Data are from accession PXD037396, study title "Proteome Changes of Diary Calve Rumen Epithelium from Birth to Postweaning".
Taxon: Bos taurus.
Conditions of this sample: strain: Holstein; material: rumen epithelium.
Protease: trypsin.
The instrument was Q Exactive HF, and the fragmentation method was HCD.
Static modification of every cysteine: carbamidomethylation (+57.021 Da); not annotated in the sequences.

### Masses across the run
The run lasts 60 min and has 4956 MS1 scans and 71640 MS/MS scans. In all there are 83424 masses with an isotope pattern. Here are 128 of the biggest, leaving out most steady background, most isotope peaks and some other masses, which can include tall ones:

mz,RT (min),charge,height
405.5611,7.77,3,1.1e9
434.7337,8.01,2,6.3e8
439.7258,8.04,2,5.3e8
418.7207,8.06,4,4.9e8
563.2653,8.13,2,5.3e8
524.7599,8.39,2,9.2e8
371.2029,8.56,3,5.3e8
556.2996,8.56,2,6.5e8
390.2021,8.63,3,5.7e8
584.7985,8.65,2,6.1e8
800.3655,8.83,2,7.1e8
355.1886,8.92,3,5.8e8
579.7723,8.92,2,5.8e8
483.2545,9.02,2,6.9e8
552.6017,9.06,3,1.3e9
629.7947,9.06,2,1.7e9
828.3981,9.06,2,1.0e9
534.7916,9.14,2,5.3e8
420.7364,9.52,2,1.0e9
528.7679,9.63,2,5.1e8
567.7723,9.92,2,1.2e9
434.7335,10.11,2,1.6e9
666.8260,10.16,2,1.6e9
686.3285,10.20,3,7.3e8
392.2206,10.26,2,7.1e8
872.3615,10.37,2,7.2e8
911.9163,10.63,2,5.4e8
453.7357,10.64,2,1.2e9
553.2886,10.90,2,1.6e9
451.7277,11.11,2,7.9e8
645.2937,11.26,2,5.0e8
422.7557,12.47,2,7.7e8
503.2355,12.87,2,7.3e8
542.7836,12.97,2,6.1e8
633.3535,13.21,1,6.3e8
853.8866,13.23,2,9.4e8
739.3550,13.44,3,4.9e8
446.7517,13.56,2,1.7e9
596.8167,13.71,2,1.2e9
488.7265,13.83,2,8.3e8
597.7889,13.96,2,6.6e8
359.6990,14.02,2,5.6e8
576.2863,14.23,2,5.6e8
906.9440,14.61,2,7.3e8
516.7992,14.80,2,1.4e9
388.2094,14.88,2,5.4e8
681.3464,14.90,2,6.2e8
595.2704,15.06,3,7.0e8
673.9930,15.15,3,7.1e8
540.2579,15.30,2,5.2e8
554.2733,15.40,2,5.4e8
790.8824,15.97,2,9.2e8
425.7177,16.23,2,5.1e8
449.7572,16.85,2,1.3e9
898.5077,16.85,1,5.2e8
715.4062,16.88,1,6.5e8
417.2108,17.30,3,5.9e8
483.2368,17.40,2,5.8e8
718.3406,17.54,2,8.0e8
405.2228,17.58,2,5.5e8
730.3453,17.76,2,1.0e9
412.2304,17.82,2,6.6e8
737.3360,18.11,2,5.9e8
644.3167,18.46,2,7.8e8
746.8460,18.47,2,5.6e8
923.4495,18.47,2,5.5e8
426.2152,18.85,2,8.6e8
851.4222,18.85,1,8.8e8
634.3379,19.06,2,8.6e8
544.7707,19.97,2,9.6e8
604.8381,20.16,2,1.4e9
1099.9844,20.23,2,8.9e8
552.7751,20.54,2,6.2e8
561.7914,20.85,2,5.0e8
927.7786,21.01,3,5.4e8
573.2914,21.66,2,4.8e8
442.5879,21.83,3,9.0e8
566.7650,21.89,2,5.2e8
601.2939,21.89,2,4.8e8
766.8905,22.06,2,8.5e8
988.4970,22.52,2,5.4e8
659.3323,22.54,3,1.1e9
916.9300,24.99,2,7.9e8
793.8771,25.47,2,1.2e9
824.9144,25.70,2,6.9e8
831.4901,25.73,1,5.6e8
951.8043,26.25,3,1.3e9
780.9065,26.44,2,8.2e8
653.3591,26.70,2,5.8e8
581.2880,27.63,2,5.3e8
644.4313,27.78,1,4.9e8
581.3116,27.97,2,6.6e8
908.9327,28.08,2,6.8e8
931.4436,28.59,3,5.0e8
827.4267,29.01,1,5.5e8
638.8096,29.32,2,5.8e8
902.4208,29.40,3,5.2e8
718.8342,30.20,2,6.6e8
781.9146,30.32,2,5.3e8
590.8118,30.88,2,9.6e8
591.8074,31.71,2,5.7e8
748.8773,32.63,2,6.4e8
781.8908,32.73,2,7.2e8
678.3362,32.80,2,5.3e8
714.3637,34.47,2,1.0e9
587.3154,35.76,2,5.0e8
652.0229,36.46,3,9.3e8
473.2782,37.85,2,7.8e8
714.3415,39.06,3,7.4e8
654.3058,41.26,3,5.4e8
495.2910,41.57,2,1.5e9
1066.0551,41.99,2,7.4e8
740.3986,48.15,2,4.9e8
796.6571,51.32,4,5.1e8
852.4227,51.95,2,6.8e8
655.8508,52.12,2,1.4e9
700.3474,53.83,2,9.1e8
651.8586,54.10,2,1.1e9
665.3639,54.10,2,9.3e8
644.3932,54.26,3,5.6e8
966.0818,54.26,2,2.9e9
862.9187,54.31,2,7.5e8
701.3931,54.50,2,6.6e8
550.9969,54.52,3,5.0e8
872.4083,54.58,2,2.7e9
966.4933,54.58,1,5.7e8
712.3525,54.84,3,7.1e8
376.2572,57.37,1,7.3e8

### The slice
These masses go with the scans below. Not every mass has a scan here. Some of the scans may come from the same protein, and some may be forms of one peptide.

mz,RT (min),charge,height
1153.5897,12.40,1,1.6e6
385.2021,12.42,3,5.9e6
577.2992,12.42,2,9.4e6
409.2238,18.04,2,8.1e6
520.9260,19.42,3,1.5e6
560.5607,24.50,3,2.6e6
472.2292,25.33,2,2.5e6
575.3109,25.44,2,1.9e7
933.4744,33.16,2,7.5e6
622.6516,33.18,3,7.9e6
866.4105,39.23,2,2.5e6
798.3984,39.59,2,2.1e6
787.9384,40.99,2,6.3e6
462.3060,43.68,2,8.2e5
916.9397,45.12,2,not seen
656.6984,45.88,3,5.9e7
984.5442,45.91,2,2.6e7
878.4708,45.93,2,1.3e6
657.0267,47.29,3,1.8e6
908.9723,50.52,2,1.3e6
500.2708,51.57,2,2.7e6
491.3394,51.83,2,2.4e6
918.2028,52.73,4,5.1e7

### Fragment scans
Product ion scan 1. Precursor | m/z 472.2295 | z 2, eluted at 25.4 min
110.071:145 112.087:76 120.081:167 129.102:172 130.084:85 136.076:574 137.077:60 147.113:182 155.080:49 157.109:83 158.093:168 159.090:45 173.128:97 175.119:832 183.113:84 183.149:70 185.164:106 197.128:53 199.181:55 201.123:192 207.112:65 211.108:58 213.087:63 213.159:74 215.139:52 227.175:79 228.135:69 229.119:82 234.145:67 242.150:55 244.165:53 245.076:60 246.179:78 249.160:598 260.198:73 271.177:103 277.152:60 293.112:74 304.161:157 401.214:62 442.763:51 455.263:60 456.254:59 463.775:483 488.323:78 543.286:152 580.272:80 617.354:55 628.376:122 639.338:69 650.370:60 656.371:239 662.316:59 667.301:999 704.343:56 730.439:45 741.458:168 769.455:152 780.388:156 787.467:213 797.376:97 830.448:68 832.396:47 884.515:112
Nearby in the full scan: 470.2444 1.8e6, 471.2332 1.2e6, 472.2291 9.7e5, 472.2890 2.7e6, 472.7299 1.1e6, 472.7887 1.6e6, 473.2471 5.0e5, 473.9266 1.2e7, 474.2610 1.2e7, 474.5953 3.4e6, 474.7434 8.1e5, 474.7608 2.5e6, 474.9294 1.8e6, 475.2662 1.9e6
Peak annotations: 175.119 -> y1 +R; 304.161 -> y2 +E; 580.272 -> y4 +FE; 667.301 -> y5 +S; 780.388 -> y6 +I; 277.152 -> b2 +YI; 157.109 -> y1-H2O; 158.093 -> y1-NH3; 249.160 -> a2; 173.128 -> internal-IS-CO; 183.113 -> internal-IS-H2O; 201.123 -> internal-IS; 112.087 -> imm. R-NH3; 120.081 -> imm. F; 136.076 -> imm. Y; 137.077 -> imm. Y isotope
Peptide candidates:
#1 YISFEER - high, 98%
Protein: Four and a half LIM domains protein 2 (FHL2, Q2KI95)

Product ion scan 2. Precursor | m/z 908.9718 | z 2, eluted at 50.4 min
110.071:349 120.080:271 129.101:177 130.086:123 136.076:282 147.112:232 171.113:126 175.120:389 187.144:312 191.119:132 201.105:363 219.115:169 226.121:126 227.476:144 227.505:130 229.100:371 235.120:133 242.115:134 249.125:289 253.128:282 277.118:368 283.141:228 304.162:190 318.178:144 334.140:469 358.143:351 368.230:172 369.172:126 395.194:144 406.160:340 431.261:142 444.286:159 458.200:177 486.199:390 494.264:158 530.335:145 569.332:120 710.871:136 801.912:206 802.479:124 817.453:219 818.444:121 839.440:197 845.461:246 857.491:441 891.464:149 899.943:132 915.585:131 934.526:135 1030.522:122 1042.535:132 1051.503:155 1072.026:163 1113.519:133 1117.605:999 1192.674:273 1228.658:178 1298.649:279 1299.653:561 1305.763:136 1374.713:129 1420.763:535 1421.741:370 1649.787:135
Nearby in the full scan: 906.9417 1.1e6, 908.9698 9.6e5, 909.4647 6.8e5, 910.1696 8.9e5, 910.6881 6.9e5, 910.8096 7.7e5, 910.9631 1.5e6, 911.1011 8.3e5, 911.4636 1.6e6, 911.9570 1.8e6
Peak annotations: 147.112 -> y1 +K; 318.178 -> y3 +GN; 431.261 -> y4 +L; 530.335 -> y5 +V; 857.491 -> y8 +PMV; 1117.605 -> y10 +PY; 1374.713 -> y12 +EQ; 801.912 -> y14²⁺ +PM; 129.101 -> y1-H2O; 130.086 -> y1-NH3; 1228.658 -> y11-NH3; 187.144 -> a2; 358.143 -> internal-PME; 486.199 -> internal-PMEQ; 136.076 -> imm. Y
Peptide candidates:
#1 TIPMEQPYPMVVLGNK - high, 99%
Protein: Ras-related protein Rab-7b (RAB7B, Q08DE8)

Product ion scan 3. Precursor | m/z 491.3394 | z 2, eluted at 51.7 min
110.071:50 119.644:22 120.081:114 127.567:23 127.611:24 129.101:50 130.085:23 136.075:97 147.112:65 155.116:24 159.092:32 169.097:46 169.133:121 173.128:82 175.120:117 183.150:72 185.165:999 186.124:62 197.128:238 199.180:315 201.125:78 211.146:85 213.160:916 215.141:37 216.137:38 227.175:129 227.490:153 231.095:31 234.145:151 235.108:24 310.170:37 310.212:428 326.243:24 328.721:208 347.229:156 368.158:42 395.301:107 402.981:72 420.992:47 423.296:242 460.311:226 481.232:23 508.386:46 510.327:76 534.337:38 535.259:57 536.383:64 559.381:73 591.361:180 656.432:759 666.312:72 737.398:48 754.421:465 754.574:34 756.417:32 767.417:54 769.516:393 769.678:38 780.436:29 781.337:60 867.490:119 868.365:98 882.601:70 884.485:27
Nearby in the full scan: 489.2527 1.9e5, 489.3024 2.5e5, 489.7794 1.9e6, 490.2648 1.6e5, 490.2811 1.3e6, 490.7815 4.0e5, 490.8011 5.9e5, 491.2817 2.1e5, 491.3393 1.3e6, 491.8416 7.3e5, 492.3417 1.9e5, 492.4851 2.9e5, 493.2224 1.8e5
Peak annotations: 147.112 -> y1 +K; 234.145 -> y2 +S; 347.229 -> y3 +L; 460.311 -> y4 +L; 559.381 -> y5 +V; 656.432 -> y6 +P; 328.721 -> y6²⁺; 769.516 -> y7 +L; 882.601 -> y8 +L; 213.160 -> b2 +VL; 326.243 -> b3 +L; 423.296 -> b4 +P; 129.101 -> y1-H2O; 130.085 -> y1-NH3; 216.137 -> y2-H2O; 185.165 -> a2; 395.301 -> a4; 169.133 -> internal-PV-CO; 173.128 -> internal-LS-CO; 183.150 -> internal-LP-CO; 197.128 -> internal-PV; 199.180 -> internal-LL-CO; 201.125 -> internal-LS; 211.146 -> internal-LP; 227.175 -> internal-LL; 310.212 -> internal-LPV; 510.327 -> internal-PVLLS
Peptide candidates:
#1 VLLPVLLSK - high, 99%
Protein: Syntaxin-binding protein 3 (STXBP3, A3KMZ0)

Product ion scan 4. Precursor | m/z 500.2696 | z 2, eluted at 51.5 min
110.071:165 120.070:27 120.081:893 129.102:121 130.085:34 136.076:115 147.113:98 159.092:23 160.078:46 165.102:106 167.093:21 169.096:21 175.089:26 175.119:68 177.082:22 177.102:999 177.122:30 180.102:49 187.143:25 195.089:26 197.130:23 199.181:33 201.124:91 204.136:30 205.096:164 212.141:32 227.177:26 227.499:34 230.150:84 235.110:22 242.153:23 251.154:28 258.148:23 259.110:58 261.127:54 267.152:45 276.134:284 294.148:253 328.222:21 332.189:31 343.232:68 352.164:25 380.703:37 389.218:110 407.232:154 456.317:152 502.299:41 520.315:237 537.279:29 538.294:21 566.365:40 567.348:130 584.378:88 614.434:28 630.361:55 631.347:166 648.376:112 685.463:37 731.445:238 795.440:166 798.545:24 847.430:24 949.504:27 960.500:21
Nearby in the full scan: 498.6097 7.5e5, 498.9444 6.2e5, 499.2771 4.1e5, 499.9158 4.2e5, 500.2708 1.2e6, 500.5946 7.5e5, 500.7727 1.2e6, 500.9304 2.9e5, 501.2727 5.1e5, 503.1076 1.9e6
Peak annotations: 147.113 -> y1 +K; 294.148 -> y2 +M[+15.9949]; 407.232 -> y3 +L; 520.315 -> y4 +L; 648.376 -> y5 +Q; 795.440 -> y6 +F; 205.096 -> b2 +GF; 352.164 -> b3 +F; 129.102 -> y1-H2O; 130.085 -> y1-NH3; 230.150 -> y2-CH4SO; 343.232 -> y3-CH4SO; 456.317 -> y4-CH4SO; 584.378 -> y5-CH4SO; 631.347 -> y5-NH3; 731.445 -> y6-CH4SO; 177.102 -> a2; 199.181 -> internal-LL-CO; 227.177 -> internal-LL; 261.127 -> internal-LM[+15.9949]; 276.134 -> internal-FQ; 389.218 -> internal-FQL; 502.299 -> internal-FQLL; 120.081 -> imm. F
Peptide candidates:
#1 GFFQLLM[+15.9949]K - high, 99%
Protein: Chromosome 10 C15orf48 homolog (C10H15orf48, A5PK67)

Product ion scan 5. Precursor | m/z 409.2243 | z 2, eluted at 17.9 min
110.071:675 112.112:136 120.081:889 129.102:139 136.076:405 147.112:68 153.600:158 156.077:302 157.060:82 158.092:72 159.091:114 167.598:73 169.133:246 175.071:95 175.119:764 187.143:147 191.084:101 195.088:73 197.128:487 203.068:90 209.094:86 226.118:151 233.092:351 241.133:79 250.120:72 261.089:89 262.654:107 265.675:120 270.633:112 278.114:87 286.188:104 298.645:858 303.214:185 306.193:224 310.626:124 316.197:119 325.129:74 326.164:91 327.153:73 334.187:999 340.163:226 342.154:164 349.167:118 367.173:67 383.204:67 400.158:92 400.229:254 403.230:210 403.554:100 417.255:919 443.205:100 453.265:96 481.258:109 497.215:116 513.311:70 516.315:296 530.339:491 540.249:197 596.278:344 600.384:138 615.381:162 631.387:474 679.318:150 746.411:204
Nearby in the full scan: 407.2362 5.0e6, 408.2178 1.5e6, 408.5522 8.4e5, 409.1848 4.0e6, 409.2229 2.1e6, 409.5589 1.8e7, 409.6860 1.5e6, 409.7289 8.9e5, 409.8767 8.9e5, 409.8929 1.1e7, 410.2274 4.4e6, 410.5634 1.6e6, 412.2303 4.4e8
Peak annotations: 175.119 -> y1 +R; 403.230 -> y3 +LD; 516.315 -> y4 +I; 615.381 -> y5 +V; 203.068 -> b2 +SD; 158.092 -> y1-NH3; 175.071 -> a2
Peptide candidates:
#1 SDVILDR - fairly high, 90%
Protein: Chromosome 10 C15orf48 homolog (C10H15orf48, A5PK67)
Likely co-fragmented peptide: HESGKGTLRNK/3 at m/z 409.56, with 147.112 -> y1; 417.255 -> y3; 530.339 -> y4; 596.278 -> b6; 631.387 -> y5

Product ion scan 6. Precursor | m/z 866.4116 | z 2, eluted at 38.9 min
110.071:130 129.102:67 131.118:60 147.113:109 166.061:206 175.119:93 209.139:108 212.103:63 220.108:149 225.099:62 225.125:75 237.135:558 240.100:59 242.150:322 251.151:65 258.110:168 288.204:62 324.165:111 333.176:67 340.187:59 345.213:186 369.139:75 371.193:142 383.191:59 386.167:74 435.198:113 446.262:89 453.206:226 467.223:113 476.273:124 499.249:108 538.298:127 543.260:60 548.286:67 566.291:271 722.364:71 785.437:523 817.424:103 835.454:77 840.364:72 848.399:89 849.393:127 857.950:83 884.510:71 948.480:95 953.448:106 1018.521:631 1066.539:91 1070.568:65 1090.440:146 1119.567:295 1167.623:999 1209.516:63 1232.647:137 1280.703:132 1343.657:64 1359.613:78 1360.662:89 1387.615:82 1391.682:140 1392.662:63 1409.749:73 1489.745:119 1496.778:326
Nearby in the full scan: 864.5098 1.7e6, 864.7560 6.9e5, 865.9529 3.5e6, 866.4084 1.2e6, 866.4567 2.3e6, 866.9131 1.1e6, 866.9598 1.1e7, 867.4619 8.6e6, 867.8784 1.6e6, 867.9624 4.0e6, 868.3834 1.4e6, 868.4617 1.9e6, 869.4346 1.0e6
Peak annotations: 147.113 -> y1 +K; 345.213 -> y3 +PT; 1391.682 -> y12; 212.103 -> b2 +NP; 1090.440 -> b9; 1387.615 -> b12 +PTV; 129.102 -> y1-H2O; 1359.613 -> a12
Peptide candidates:
#1 NPEPWETVDPTVPTK plus a sodium ion in place of a proton (+21.982 Da), site not determined - low, 40%
Protein: Chromosome 10 C15orf48 homolog (C10H15orf48, A5PK67), if the peptide is right

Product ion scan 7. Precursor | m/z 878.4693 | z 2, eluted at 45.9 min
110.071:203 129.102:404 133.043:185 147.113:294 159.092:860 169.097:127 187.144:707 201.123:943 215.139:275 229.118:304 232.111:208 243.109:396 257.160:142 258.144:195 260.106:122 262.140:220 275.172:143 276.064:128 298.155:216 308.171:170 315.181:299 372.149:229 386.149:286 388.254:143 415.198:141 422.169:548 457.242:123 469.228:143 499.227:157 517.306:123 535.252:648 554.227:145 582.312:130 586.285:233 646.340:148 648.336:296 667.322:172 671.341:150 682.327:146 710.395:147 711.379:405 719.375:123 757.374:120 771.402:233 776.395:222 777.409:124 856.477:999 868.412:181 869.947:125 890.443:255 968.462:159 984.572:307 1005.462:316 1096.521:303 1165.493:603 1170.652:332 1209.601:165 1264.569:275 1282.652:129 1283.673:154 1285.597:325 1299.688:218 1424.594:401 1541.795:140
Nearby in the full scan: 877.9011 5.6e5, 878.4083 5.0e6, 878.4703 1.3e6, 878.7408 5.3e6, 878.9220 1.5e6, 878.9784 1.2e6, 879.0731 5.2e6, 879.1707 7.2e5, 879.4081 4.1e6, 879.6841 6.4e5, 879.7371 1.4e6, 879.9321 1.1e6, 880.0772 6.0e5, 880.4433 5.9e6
Peak annotations: 147.113 -> y1 +K; 275.172 -> y2 +Q; 388.254 -> y3 +L; 646.340 -> y5 +EE; 856.477 -> y7 +PI; 984.572 -> y8 +K; 1170.652 -> y9 +W; 1299.688 -> y10 +E; 1541.795 -> y12 +NQ; 771.402 -> y12²⁺; 215.139 -> b2 +TI; 457.242 -> b4 +NQ; 586.285 -> b5 +E; 129.102 -> y1-H2O; 257.160 -> y2-H2O; 258.144 -> y2-NH3; 187.144 -> a2; 869.947 -> p-NH3²⁺; 372.149 -> internal-NQE; 469.228 -> internal-PIEE; 582.312 -> internal-PIEEL; 159.092 -> imm. W
Peptide candidates:
#1 TINQEWKPIEELQK - high, 99%
Protein: Chromosome 10 C15orf48 homolog (C10H15orf48, A5PK67)

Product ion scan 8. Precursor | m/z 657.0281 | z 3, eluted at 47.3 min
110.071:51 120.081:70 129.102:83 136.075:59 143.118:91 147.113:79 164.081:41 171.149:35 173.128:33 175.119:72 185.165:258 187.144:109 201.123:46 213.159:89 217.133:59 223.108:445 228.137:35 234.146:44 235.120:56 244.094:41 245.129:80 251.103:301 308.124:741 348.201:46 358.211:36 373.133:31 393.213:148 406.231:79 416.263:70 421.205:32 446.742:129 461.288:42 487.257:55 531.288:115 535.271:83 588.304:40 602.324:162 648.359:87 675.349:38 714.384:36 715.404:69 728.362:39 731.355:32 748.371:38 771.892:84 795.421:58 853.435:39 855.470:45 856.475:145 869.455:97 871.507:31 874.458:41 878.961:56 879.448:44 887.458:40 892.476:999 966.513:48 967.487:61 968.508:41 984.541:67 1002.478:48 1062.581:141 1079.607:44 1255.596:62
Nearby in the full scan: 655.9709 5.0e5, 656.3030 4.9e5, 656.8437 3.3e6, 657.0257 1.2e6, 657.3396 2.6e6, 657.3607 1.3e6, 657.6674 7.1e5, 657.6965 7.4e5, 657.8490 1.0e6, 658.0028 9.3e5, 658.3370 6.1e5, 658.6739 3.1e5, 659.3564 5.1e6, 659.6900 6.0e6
Peak annotations: 147.113 -> y1 +K; 856.475 -> y7; 714.384 -> y11²⁺; 771.892 -> y12²⁺ +N[+0.9840]; 878.961 -> y14²⁺ +TI; 213.159 -> b2 +LV; 129.102 -> y1-H2O; 967.487 -> b8-H2O; 185.165 -> a2
Peptide candidates:
#1 LVTIN[+0.9840]QEWKPIEELQK - low, 55%
Protein: Chromosome 10 C15orf48 homolog (C10H15orf48, A5PK67), if the peptide is right

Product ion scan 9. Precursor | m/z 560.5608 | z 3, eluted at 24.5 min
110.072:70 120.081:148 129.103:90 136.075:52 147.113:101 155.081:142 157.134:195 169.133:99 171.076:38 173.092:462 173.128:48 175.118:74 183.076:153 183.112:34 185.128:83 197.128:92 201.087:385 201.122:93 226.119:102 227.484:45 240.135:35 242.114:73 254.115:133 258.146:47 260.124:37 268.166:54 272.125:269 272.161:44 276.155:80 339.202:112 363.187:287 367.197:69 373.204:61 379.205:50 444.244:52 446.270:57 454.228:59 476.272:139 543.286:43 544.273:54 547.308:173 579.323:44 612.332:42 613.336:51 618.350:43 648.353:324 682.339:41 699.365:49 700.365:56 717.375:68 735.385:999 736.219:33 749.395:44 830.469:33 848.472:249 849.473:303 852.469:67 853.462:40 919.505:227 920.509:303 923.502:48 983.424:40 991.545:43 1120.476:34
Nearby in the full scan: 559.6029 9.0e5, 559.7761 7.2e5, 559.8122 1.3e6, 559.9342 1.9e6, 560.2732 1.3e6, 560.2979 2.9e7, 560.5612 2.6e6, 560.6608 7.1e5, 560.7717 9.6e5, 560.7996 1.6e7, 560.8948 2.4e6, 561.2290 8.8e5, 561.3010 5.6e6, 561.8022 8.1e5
Peak annotations: 175.118 -> y1 +R; 379.205 -> y3 +FG; 579.323 -> y5 +SL; 983.424 -> y8 +CED; 1120.476 -> y9 +H; 110.072 -> imm. H; 120.081 -> imm. F
Peptide candidates:
#1 FDCHHCEDSLFGR - fairly high, 90%
Protein: Four and a half LIM domains protein 2 (FHL2, Q2KI95)
Likely co-fragmented peptide: EAALSTALSEK/2 at m/z 560.30, with 147.113 -> y1; 201.087 -> b2; 272.125 -> b3; 276.155 -> y2; 363.187 -> y3; 476.272 -> y4; 547.308 -> y5; 648.353 -> y6; 735.385 -> y7; 848.472 -> y8; 919.505 -> y9

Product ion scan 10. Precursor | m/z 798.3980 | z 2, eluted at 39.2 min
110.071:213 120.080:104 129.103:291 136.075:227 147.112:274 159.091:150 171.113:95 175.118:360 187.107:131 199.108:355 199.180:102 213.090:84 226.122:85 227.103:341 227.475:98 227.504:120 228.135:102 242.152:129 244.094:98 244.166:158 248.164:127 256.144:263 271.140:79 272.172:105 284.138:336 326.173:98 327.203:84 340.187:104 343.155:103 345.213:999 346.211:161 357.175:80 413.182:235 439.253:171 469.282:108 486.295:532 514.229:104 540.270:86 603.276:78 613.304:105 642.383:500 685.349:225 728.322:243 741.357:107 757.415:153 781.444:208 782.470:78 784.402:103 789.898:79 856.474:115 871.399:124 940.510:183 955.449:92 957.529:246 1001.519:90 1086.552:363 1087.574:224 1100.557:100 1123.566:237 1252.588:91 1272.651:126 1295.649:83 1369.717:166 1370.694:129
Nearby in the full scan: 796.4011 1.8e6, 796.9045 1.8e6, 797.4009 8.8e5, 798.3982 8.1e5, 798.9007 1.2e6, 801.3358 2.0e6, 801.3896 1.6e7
Peak annotations: 147.112 -> y1 +K; 248.164 -> y2 +T; 345.213 -> y3 +P; 642.383 -> y6 +PTV; 757.415 -> y7 +D; 856.474 -> y8 +V; 957.529 -> y9 +T; 1086.552 -> y10 +E; 1272.651 -> y11 +W; 1369.717 -> y12 +P; 685.349 -> y12²⁺; 227.103 -> b2 +PE; 129.103 -> y1-H2O; 327.203 -> y3-H2O; 940.510 -> y9-NH3; 741.357 -> y13-NH3²⁺; 199.108 -> a2; 789.898 -> p-NH3²⁺; 413.182 -> internal-EPW; 514.229 -> internal-PWET; 728.322 -> internal-PWETVD; 159.091 -> imm. W
Peptide candidates:
#1 PEPWETVDPTVPTK - high, 99%
Protein: Chromosome 10 C15orf48 homolog (C10H15orf48, A5PK67)

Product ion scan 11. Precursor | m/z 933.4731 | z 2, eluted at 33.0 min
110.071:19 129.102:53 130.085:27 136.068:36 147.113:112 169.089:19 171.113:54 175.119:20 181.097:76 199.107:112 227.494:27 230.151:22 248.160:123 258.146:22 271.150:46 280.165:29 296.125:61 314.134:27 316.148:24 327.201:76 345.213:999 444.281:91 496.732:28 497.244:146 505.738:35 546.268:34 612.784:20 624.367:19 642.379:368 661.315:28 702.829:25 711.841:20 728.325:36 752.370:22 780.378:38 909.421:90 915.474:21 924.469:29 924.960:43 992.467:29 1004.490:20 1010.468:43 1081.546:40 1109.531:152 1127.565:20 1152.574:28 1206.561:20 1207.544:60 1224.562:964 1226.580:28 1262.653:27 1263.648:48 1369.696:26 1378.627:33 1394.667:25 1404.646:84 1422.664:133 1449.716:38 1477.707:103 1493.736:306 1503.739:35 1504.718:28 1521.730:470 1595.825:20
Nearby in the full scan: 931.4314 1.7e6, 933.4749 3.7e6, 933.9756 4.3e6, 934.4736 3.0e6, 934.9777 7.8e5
Against scan 10, the neutral mass is about 270.15 Da heavier. The peaks in common include scan 10's y1, y2, y3, y6 and y12. Moved by the same mass: that scan's b2 to 497.244 (b4 here).
Peak annotations: 147.113 -> y1 +K; 248.160 -> y2 +T; 345.213 -> y3 +P; 444.281 -> y4 +V; 642.379 -> y6 +PT; 1369.696 -> y12; 271.150 -> b2 +RN; 497.244 -> b4 +PE; 780.378 -> b6 +PW; 909.421 -> b7 +E; 1010.468 -> b8 +T; 505.738 -> b8²⁺; 1109.531 -> b9 +V; 1224.562 -> b10 +D; 612.784 -> b10²⁺; 661.315 -> b11²⁺ +P; 1422.664 -> b12 +T; 711.841 -> b12²⁺; 1521.730 -> b13 +V; 129.102 -> y1-H2O; 130.085 -> y1-NH3; 230.151 -> y2-H2O; 327.201 -> y3-H2O; 624.367 -> y6-H2O; 496.732 -> b8-H2O²⁺; 546.268 -> b9-H2O²⁺; 1206.561 -> b10-H2O; 1207.544 -> b10-NH3; 1404.646 -> b12-H2O; 702.829 -> b12-H2O²⁺; 1504.718 -> b13-NH3; 752.370 -> b13-H2O²⁺; 1081.546 -> a9; 1394.667 -> a12; 1493.736 -> a13; 924.469 -> p-H2O²⁺; 924.960 -> p-NH3²⁺; 171.113 -> internal-PT-CO; 181.097 -> internal-PT-H2O; 199.107 -> internal-PT; 296.125 -> internal-DPT-H2O; 314.134 -> internal-DPT; 316.148 -> internal-TVD; 728.325 -> internal-PWETVD
Peptide candidates:
#1 RNPEPWETVDPTVPTK - high, 99%
Protein: Chromosome 10 C15orf48 homolog (C10H15orf48, A5PK67)

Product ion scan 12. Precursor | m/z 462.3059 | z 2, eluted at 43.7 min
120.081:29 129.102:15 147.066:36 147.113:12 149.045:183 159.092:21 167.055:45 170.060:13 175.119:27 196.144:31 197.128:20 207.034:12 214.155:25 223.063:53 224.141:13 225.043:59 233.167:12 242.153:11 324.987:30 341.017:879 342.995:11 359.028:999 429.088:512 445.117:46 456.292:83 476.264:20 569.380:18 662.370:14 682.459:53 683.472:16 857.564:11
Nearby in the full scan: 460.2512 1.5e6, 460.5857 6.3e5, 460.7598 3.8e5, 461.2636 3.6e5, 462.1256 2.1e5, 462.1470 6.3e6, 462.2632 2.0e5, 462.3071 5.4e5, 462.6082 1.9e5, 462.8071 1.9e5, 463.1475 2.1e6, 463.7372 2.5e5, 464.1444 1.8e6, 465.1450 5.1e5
Peak annotations: 175.119 -> y1 +R; 456.292 -> y4 +PAL; 569.380 -> y5 +L; 682.459 -> y6 +L; 242.153 -> b2 +QI; 224.141 -> b2-H2O; 214.155 -> a2
Peptide candidates:
#1 QILLPALR - fairly high, 90%
Protein: Nucleoporin 205 (NUP205, A0A3Q1N4S4)

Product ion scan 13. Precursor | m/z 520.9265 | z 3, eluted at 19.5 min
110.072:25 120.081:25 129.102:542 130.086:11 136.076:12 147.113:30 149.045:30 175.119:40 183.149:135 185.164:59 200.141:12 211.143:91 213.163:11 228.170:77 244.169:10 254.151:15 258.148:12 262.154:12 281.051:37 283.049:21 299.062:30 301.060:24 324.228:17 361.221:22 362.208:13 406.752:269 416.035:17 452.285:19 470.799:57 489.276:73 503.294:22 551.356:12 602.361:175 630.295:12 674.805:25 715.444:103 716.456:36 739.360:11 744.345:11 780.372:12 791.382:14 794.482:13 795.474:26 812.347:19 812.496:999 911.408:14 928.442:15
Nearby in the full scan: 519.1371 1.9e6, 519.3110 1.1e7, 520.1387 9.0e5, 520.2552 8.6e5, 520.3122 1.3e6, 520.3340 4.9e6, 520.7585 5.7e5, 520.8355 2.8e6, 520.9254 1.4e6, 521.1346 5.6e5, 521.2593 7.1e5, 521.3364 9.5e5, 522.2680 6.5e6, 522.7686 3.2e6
Peak annotations: 147.113 -> y1 +K; 362.208 -> y3 +SQ; 791.382 -> y7; 928.442 -> y8 +H; 674.805 -> y12²⁺; 213.163 -> b2 +LV; 129.102 -> y1-H2O; 130.086 -> y1-NH3; 258.148 -> y2-NH3; 911.408 -> y8-NH3; 185.164 -> a2; 110.072 -> imm. H; 120.081 -> imm. F
Peptide candidates:
#1 LVGDFTHDQSVSQK - fairly high, 90%
Protein: Nucleoporin 205 (NUP205, A0A3Q1N4S4)

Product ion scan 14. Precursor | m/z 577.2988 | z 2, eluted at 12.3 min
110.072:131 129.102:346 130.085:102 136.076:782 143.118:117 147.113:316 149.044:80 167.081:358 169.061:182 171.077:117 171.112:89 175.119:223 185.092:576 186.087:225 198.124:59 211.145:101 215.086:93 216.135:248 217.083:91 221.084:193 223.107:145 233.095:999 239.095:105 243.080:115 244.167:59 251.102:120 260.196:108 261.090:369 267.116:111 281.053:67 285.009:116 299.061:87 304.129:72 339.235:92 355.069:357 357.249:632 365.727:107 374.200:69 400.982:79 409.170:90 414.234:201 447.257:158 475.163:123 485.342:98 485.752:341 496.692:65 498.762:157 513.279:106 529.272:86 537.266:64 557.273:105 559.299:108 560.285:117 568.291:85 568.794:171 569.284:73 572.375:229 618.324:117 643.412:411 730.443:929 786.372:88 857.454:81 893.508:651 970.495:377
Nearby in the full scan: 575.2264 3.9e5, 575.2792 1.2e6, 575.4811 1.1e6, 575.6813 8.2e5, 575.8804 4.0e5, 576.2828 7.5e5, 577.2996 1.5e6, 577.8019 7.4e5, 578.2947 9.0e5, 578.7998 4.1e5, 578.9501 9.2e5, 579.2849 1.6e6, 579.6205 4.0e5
Peak annotations: 147.113 -> y1 +K; 260.196 -> y2 +L; 357.249 -> y3 +P; 485.342 -> y4 +K; 572.375 -> y5 +S; 643.412 -> y6 +A; 730.443 -> y7 +S; 365.727 -> y7²⁺; 893.508 -> y8 +Y; 447.257 -> y8²⁺; 261.090 -> b2 +EM; 129.102 -> y1-H2O; 130.085 -> y1-NH3; 339.235 -> y3-H2O; 243.080 -> b2-H2O; 233.095 -> a2; 568.291 -> p-H2O²⁺; 198.124 -> internal-SK-H2O; 211.145 -> internal-PL; 216.135 -> internal-SK; 223.107 -> internal-YS-CO; 251.102 -> internal-YS; 374.200 -> internal-SASK; 409.170 -> internal-YSAS; 136.076 -> imm. Y
Peptide candidates:
#1 EMYSASKPLK - high, 99%
Protein: Adenosylhomocysteinase (AHCY, Q3MHL4)

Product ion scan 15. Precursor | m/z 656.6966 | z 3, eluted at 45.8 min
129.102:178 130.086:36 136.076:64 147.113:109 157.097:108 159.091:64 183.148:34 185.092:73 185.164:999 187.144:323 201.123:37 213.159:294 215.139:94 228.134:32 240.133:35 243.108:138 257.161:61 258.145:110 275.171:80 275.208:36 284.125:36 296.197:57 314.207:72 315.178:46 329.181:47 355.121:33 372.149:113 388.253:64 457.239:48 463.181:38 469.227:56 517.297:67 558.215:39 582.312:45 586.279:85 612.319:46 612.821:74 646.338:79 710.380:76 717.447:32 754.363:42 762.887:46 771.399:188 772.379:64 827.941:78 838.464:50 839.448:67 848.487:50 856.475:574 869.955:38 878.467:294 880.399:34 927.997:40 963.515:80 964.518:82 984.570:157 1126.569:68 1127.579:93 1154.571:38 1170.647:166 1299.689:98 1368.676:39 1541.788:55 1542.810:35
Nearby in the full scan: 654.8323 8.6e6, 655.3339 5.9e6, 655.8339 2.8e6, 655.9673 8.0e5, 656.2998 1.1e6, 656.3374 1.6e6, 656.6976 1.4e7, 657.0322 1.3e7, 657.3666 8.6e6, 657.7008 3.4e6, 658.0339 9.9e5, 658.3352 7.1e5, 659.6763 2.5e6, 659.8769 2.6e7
Against scan 7, the neutral mass is about 212.14 Da heavier. Shared peaks include that scan's y3, y5, y7, y8, y9, y10, y12 and y12²⁺.
Peak annotations: 147.113 -> y1 +K; 275.171 -> y2 +Q; 388.253 -> y3 +L; 517.297 -> y4 +E; 646.338 -> y5 +E; 856.475 -> y7 +PI; 984.570 -> y8 +K; 1170.647 -> y9 +W; 1299.689 -> y10 +E; 1541.788 -> y12 +NQ; 771.399 -> y12²⁺; 827.941 -> y13²⁺ +I; 878.467 -> y14²⁺ +T; 927.997 -> y15²⁺ +V; 213.159 -> b2 +LV; 314.207 -> b3 +T; 129.102 -> y1-H2O; 130.086 -> y1-NH3; 257.161 -> y2-H2O; 258.145 -> y2-NH3; 838.464 -> y7-H2O; 839.448 -> y7-NH3; 762.887 -> y12-NH3²⁺; 869.955 -> y14-NH3²⁺; 296.197 -> b3-H2O; 185.164 -> a2; 187.144 -> internal-TI-CO; 201.123 -> internal-VT; 215.139 -> internal-TI; 228.134 -> internal-IN; 243.108 -> internal-NQ; 315.178 -> internal-WK; 329.181 -> internal-TIN; 372.149 -> internal-NQE; 457.239 -> internal-TINQ; 469.227 -> internal-PIEE; 582.312 -> internal-PIEEL; 159.091 -> imm. W
Peptide candidates:
#1 LVTINQEWKPIEELQK - high, 99%
Protein: Chromosome 10 C15orf48 homolog (C10H15orf48, A5PK67)

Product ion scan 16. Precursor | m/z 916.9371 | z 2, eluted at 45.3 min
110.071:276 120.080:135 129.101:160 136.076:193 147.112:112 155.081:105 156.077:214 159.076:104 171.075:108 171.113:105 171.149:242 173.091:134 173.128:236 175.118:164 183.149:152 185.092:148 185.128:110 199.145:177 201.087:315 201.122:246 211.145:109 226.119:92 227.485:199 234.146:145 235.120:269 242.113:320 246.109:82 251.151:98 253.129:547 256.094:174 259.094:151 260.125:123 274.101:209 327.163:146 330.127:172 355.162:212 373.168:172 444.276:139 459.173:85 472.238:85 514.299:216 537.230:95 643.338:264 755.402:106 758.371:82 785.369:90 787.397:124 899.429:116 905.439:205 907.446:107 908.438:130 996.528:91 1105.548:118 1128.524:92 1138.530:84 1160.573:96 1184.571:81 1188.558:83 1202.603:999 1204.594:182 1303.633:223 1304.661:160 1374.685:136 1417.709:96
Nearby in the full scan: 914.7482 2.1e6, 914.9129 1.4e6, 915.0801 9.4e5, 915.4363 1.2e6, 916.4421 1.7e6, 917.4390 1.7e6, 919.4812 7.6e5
Peak annotations: 175.118 -> y1 +R; 514.299 -> y4 +PLE; 643.338 -> y5 +E; 758.371 -> y6 +D; 905.439 -> y7 +F; 1105.548 -> y9 +SI; 1202.603 -> y10 +P; 1303.633 -> y11 +T; 1374.685 -> y12 +A; 201.087 -> b2 +AE; 330.127 -> b3 +E; 459.173 -> b4 +E; 1184.571 -> y10-H2O; 173.091 -> a2; 120.080 -> imm. F
Peptide candidates:
#1 AEEEATPSIFDEPLER - fairly high, 90%
Protein: Leiomodin-1 (LMOD1, A4IFK3)

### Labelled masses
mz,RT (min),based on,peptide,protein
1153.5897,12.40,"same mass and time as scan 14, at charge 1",EMYSASKPLK,AHCY
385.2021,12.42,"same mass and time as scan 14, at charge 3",EMYSASKPLK,AHCY
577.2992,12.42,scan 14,EMYSASKPLK,AHCY
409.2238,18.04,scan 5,SDVILDR,C10H15orf48
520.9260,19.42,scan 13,LVGDFTHDQSVSQK,NUP205
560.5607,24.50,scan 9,FDCHHCEDSLFGR,FHL2
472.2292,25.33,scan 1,YISFEER,FHL2
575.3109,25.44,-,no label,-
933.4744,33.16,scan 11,RNPEPWETVDPTVPTK,C10H15orf48
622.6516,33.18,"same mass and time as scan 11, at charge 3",RNPEPWETVDPTVPTK,C10H15orf48
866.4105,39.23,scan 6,"NPEPWETVDPTVPTK and a sodium ion in place of a proton (+21.982 Da), position not fixed by the fragments (only a guess)","C10H15orf48, if the peptide is right"
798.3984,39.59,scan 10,PEPWETVDPTVPTK,C10H15orf48
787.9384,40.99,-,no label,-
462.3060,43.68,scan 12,QILLPALR,NUP205
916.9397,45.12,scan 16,AEEEATPSIFDEPLER,LMOD1
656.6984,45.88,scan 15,LVTINQEWKPIEELQK,C10H15orf48
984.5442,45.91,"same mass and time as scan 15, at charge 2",LVTINQEWKPIEELQK,C10H15orf48
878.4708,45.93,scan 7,TINQEWKPIEELQK,C10H15orf48
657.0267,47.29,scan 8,LVTIN[+0.9840]QEWKPIEELQK (uncertain),"C10H15orf48, if the peptide is right"
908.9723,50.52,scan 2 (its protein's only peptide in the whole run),TIPMEQPYPMVVLGNK,RAB7B (rests on one peptide)
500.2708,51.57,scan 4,GFFQLLM[+15.9949]K,C10H15orf48
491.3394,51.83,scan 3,VLLPVLLSK,STXBP3
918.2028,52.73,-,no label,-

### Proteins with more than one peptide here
- Scans 1 and 9: 2 peptides of Four and a half LIM domains protein 2 (FHL2, Q2KI95). These scans cover residues 5-17 and 236-242 of its 279 residues.
- Scans 4, 5, 7, 10, 11 and 15: 6 peptides of Chromosome 10 C15orf48 homolog (C10H15orf48, A5PK67). These scans cover residues 2-9, 38-44 and 46-77 of its 83 residues. Scans 6 and 8 may belong here too.
- Scans 12 and 13: 2 peptides of Nucleoporin 205 (NUP205, A0A3Q1N4S4). These scans cover residues 957-970 and 1642-1649 of its 2036 residues.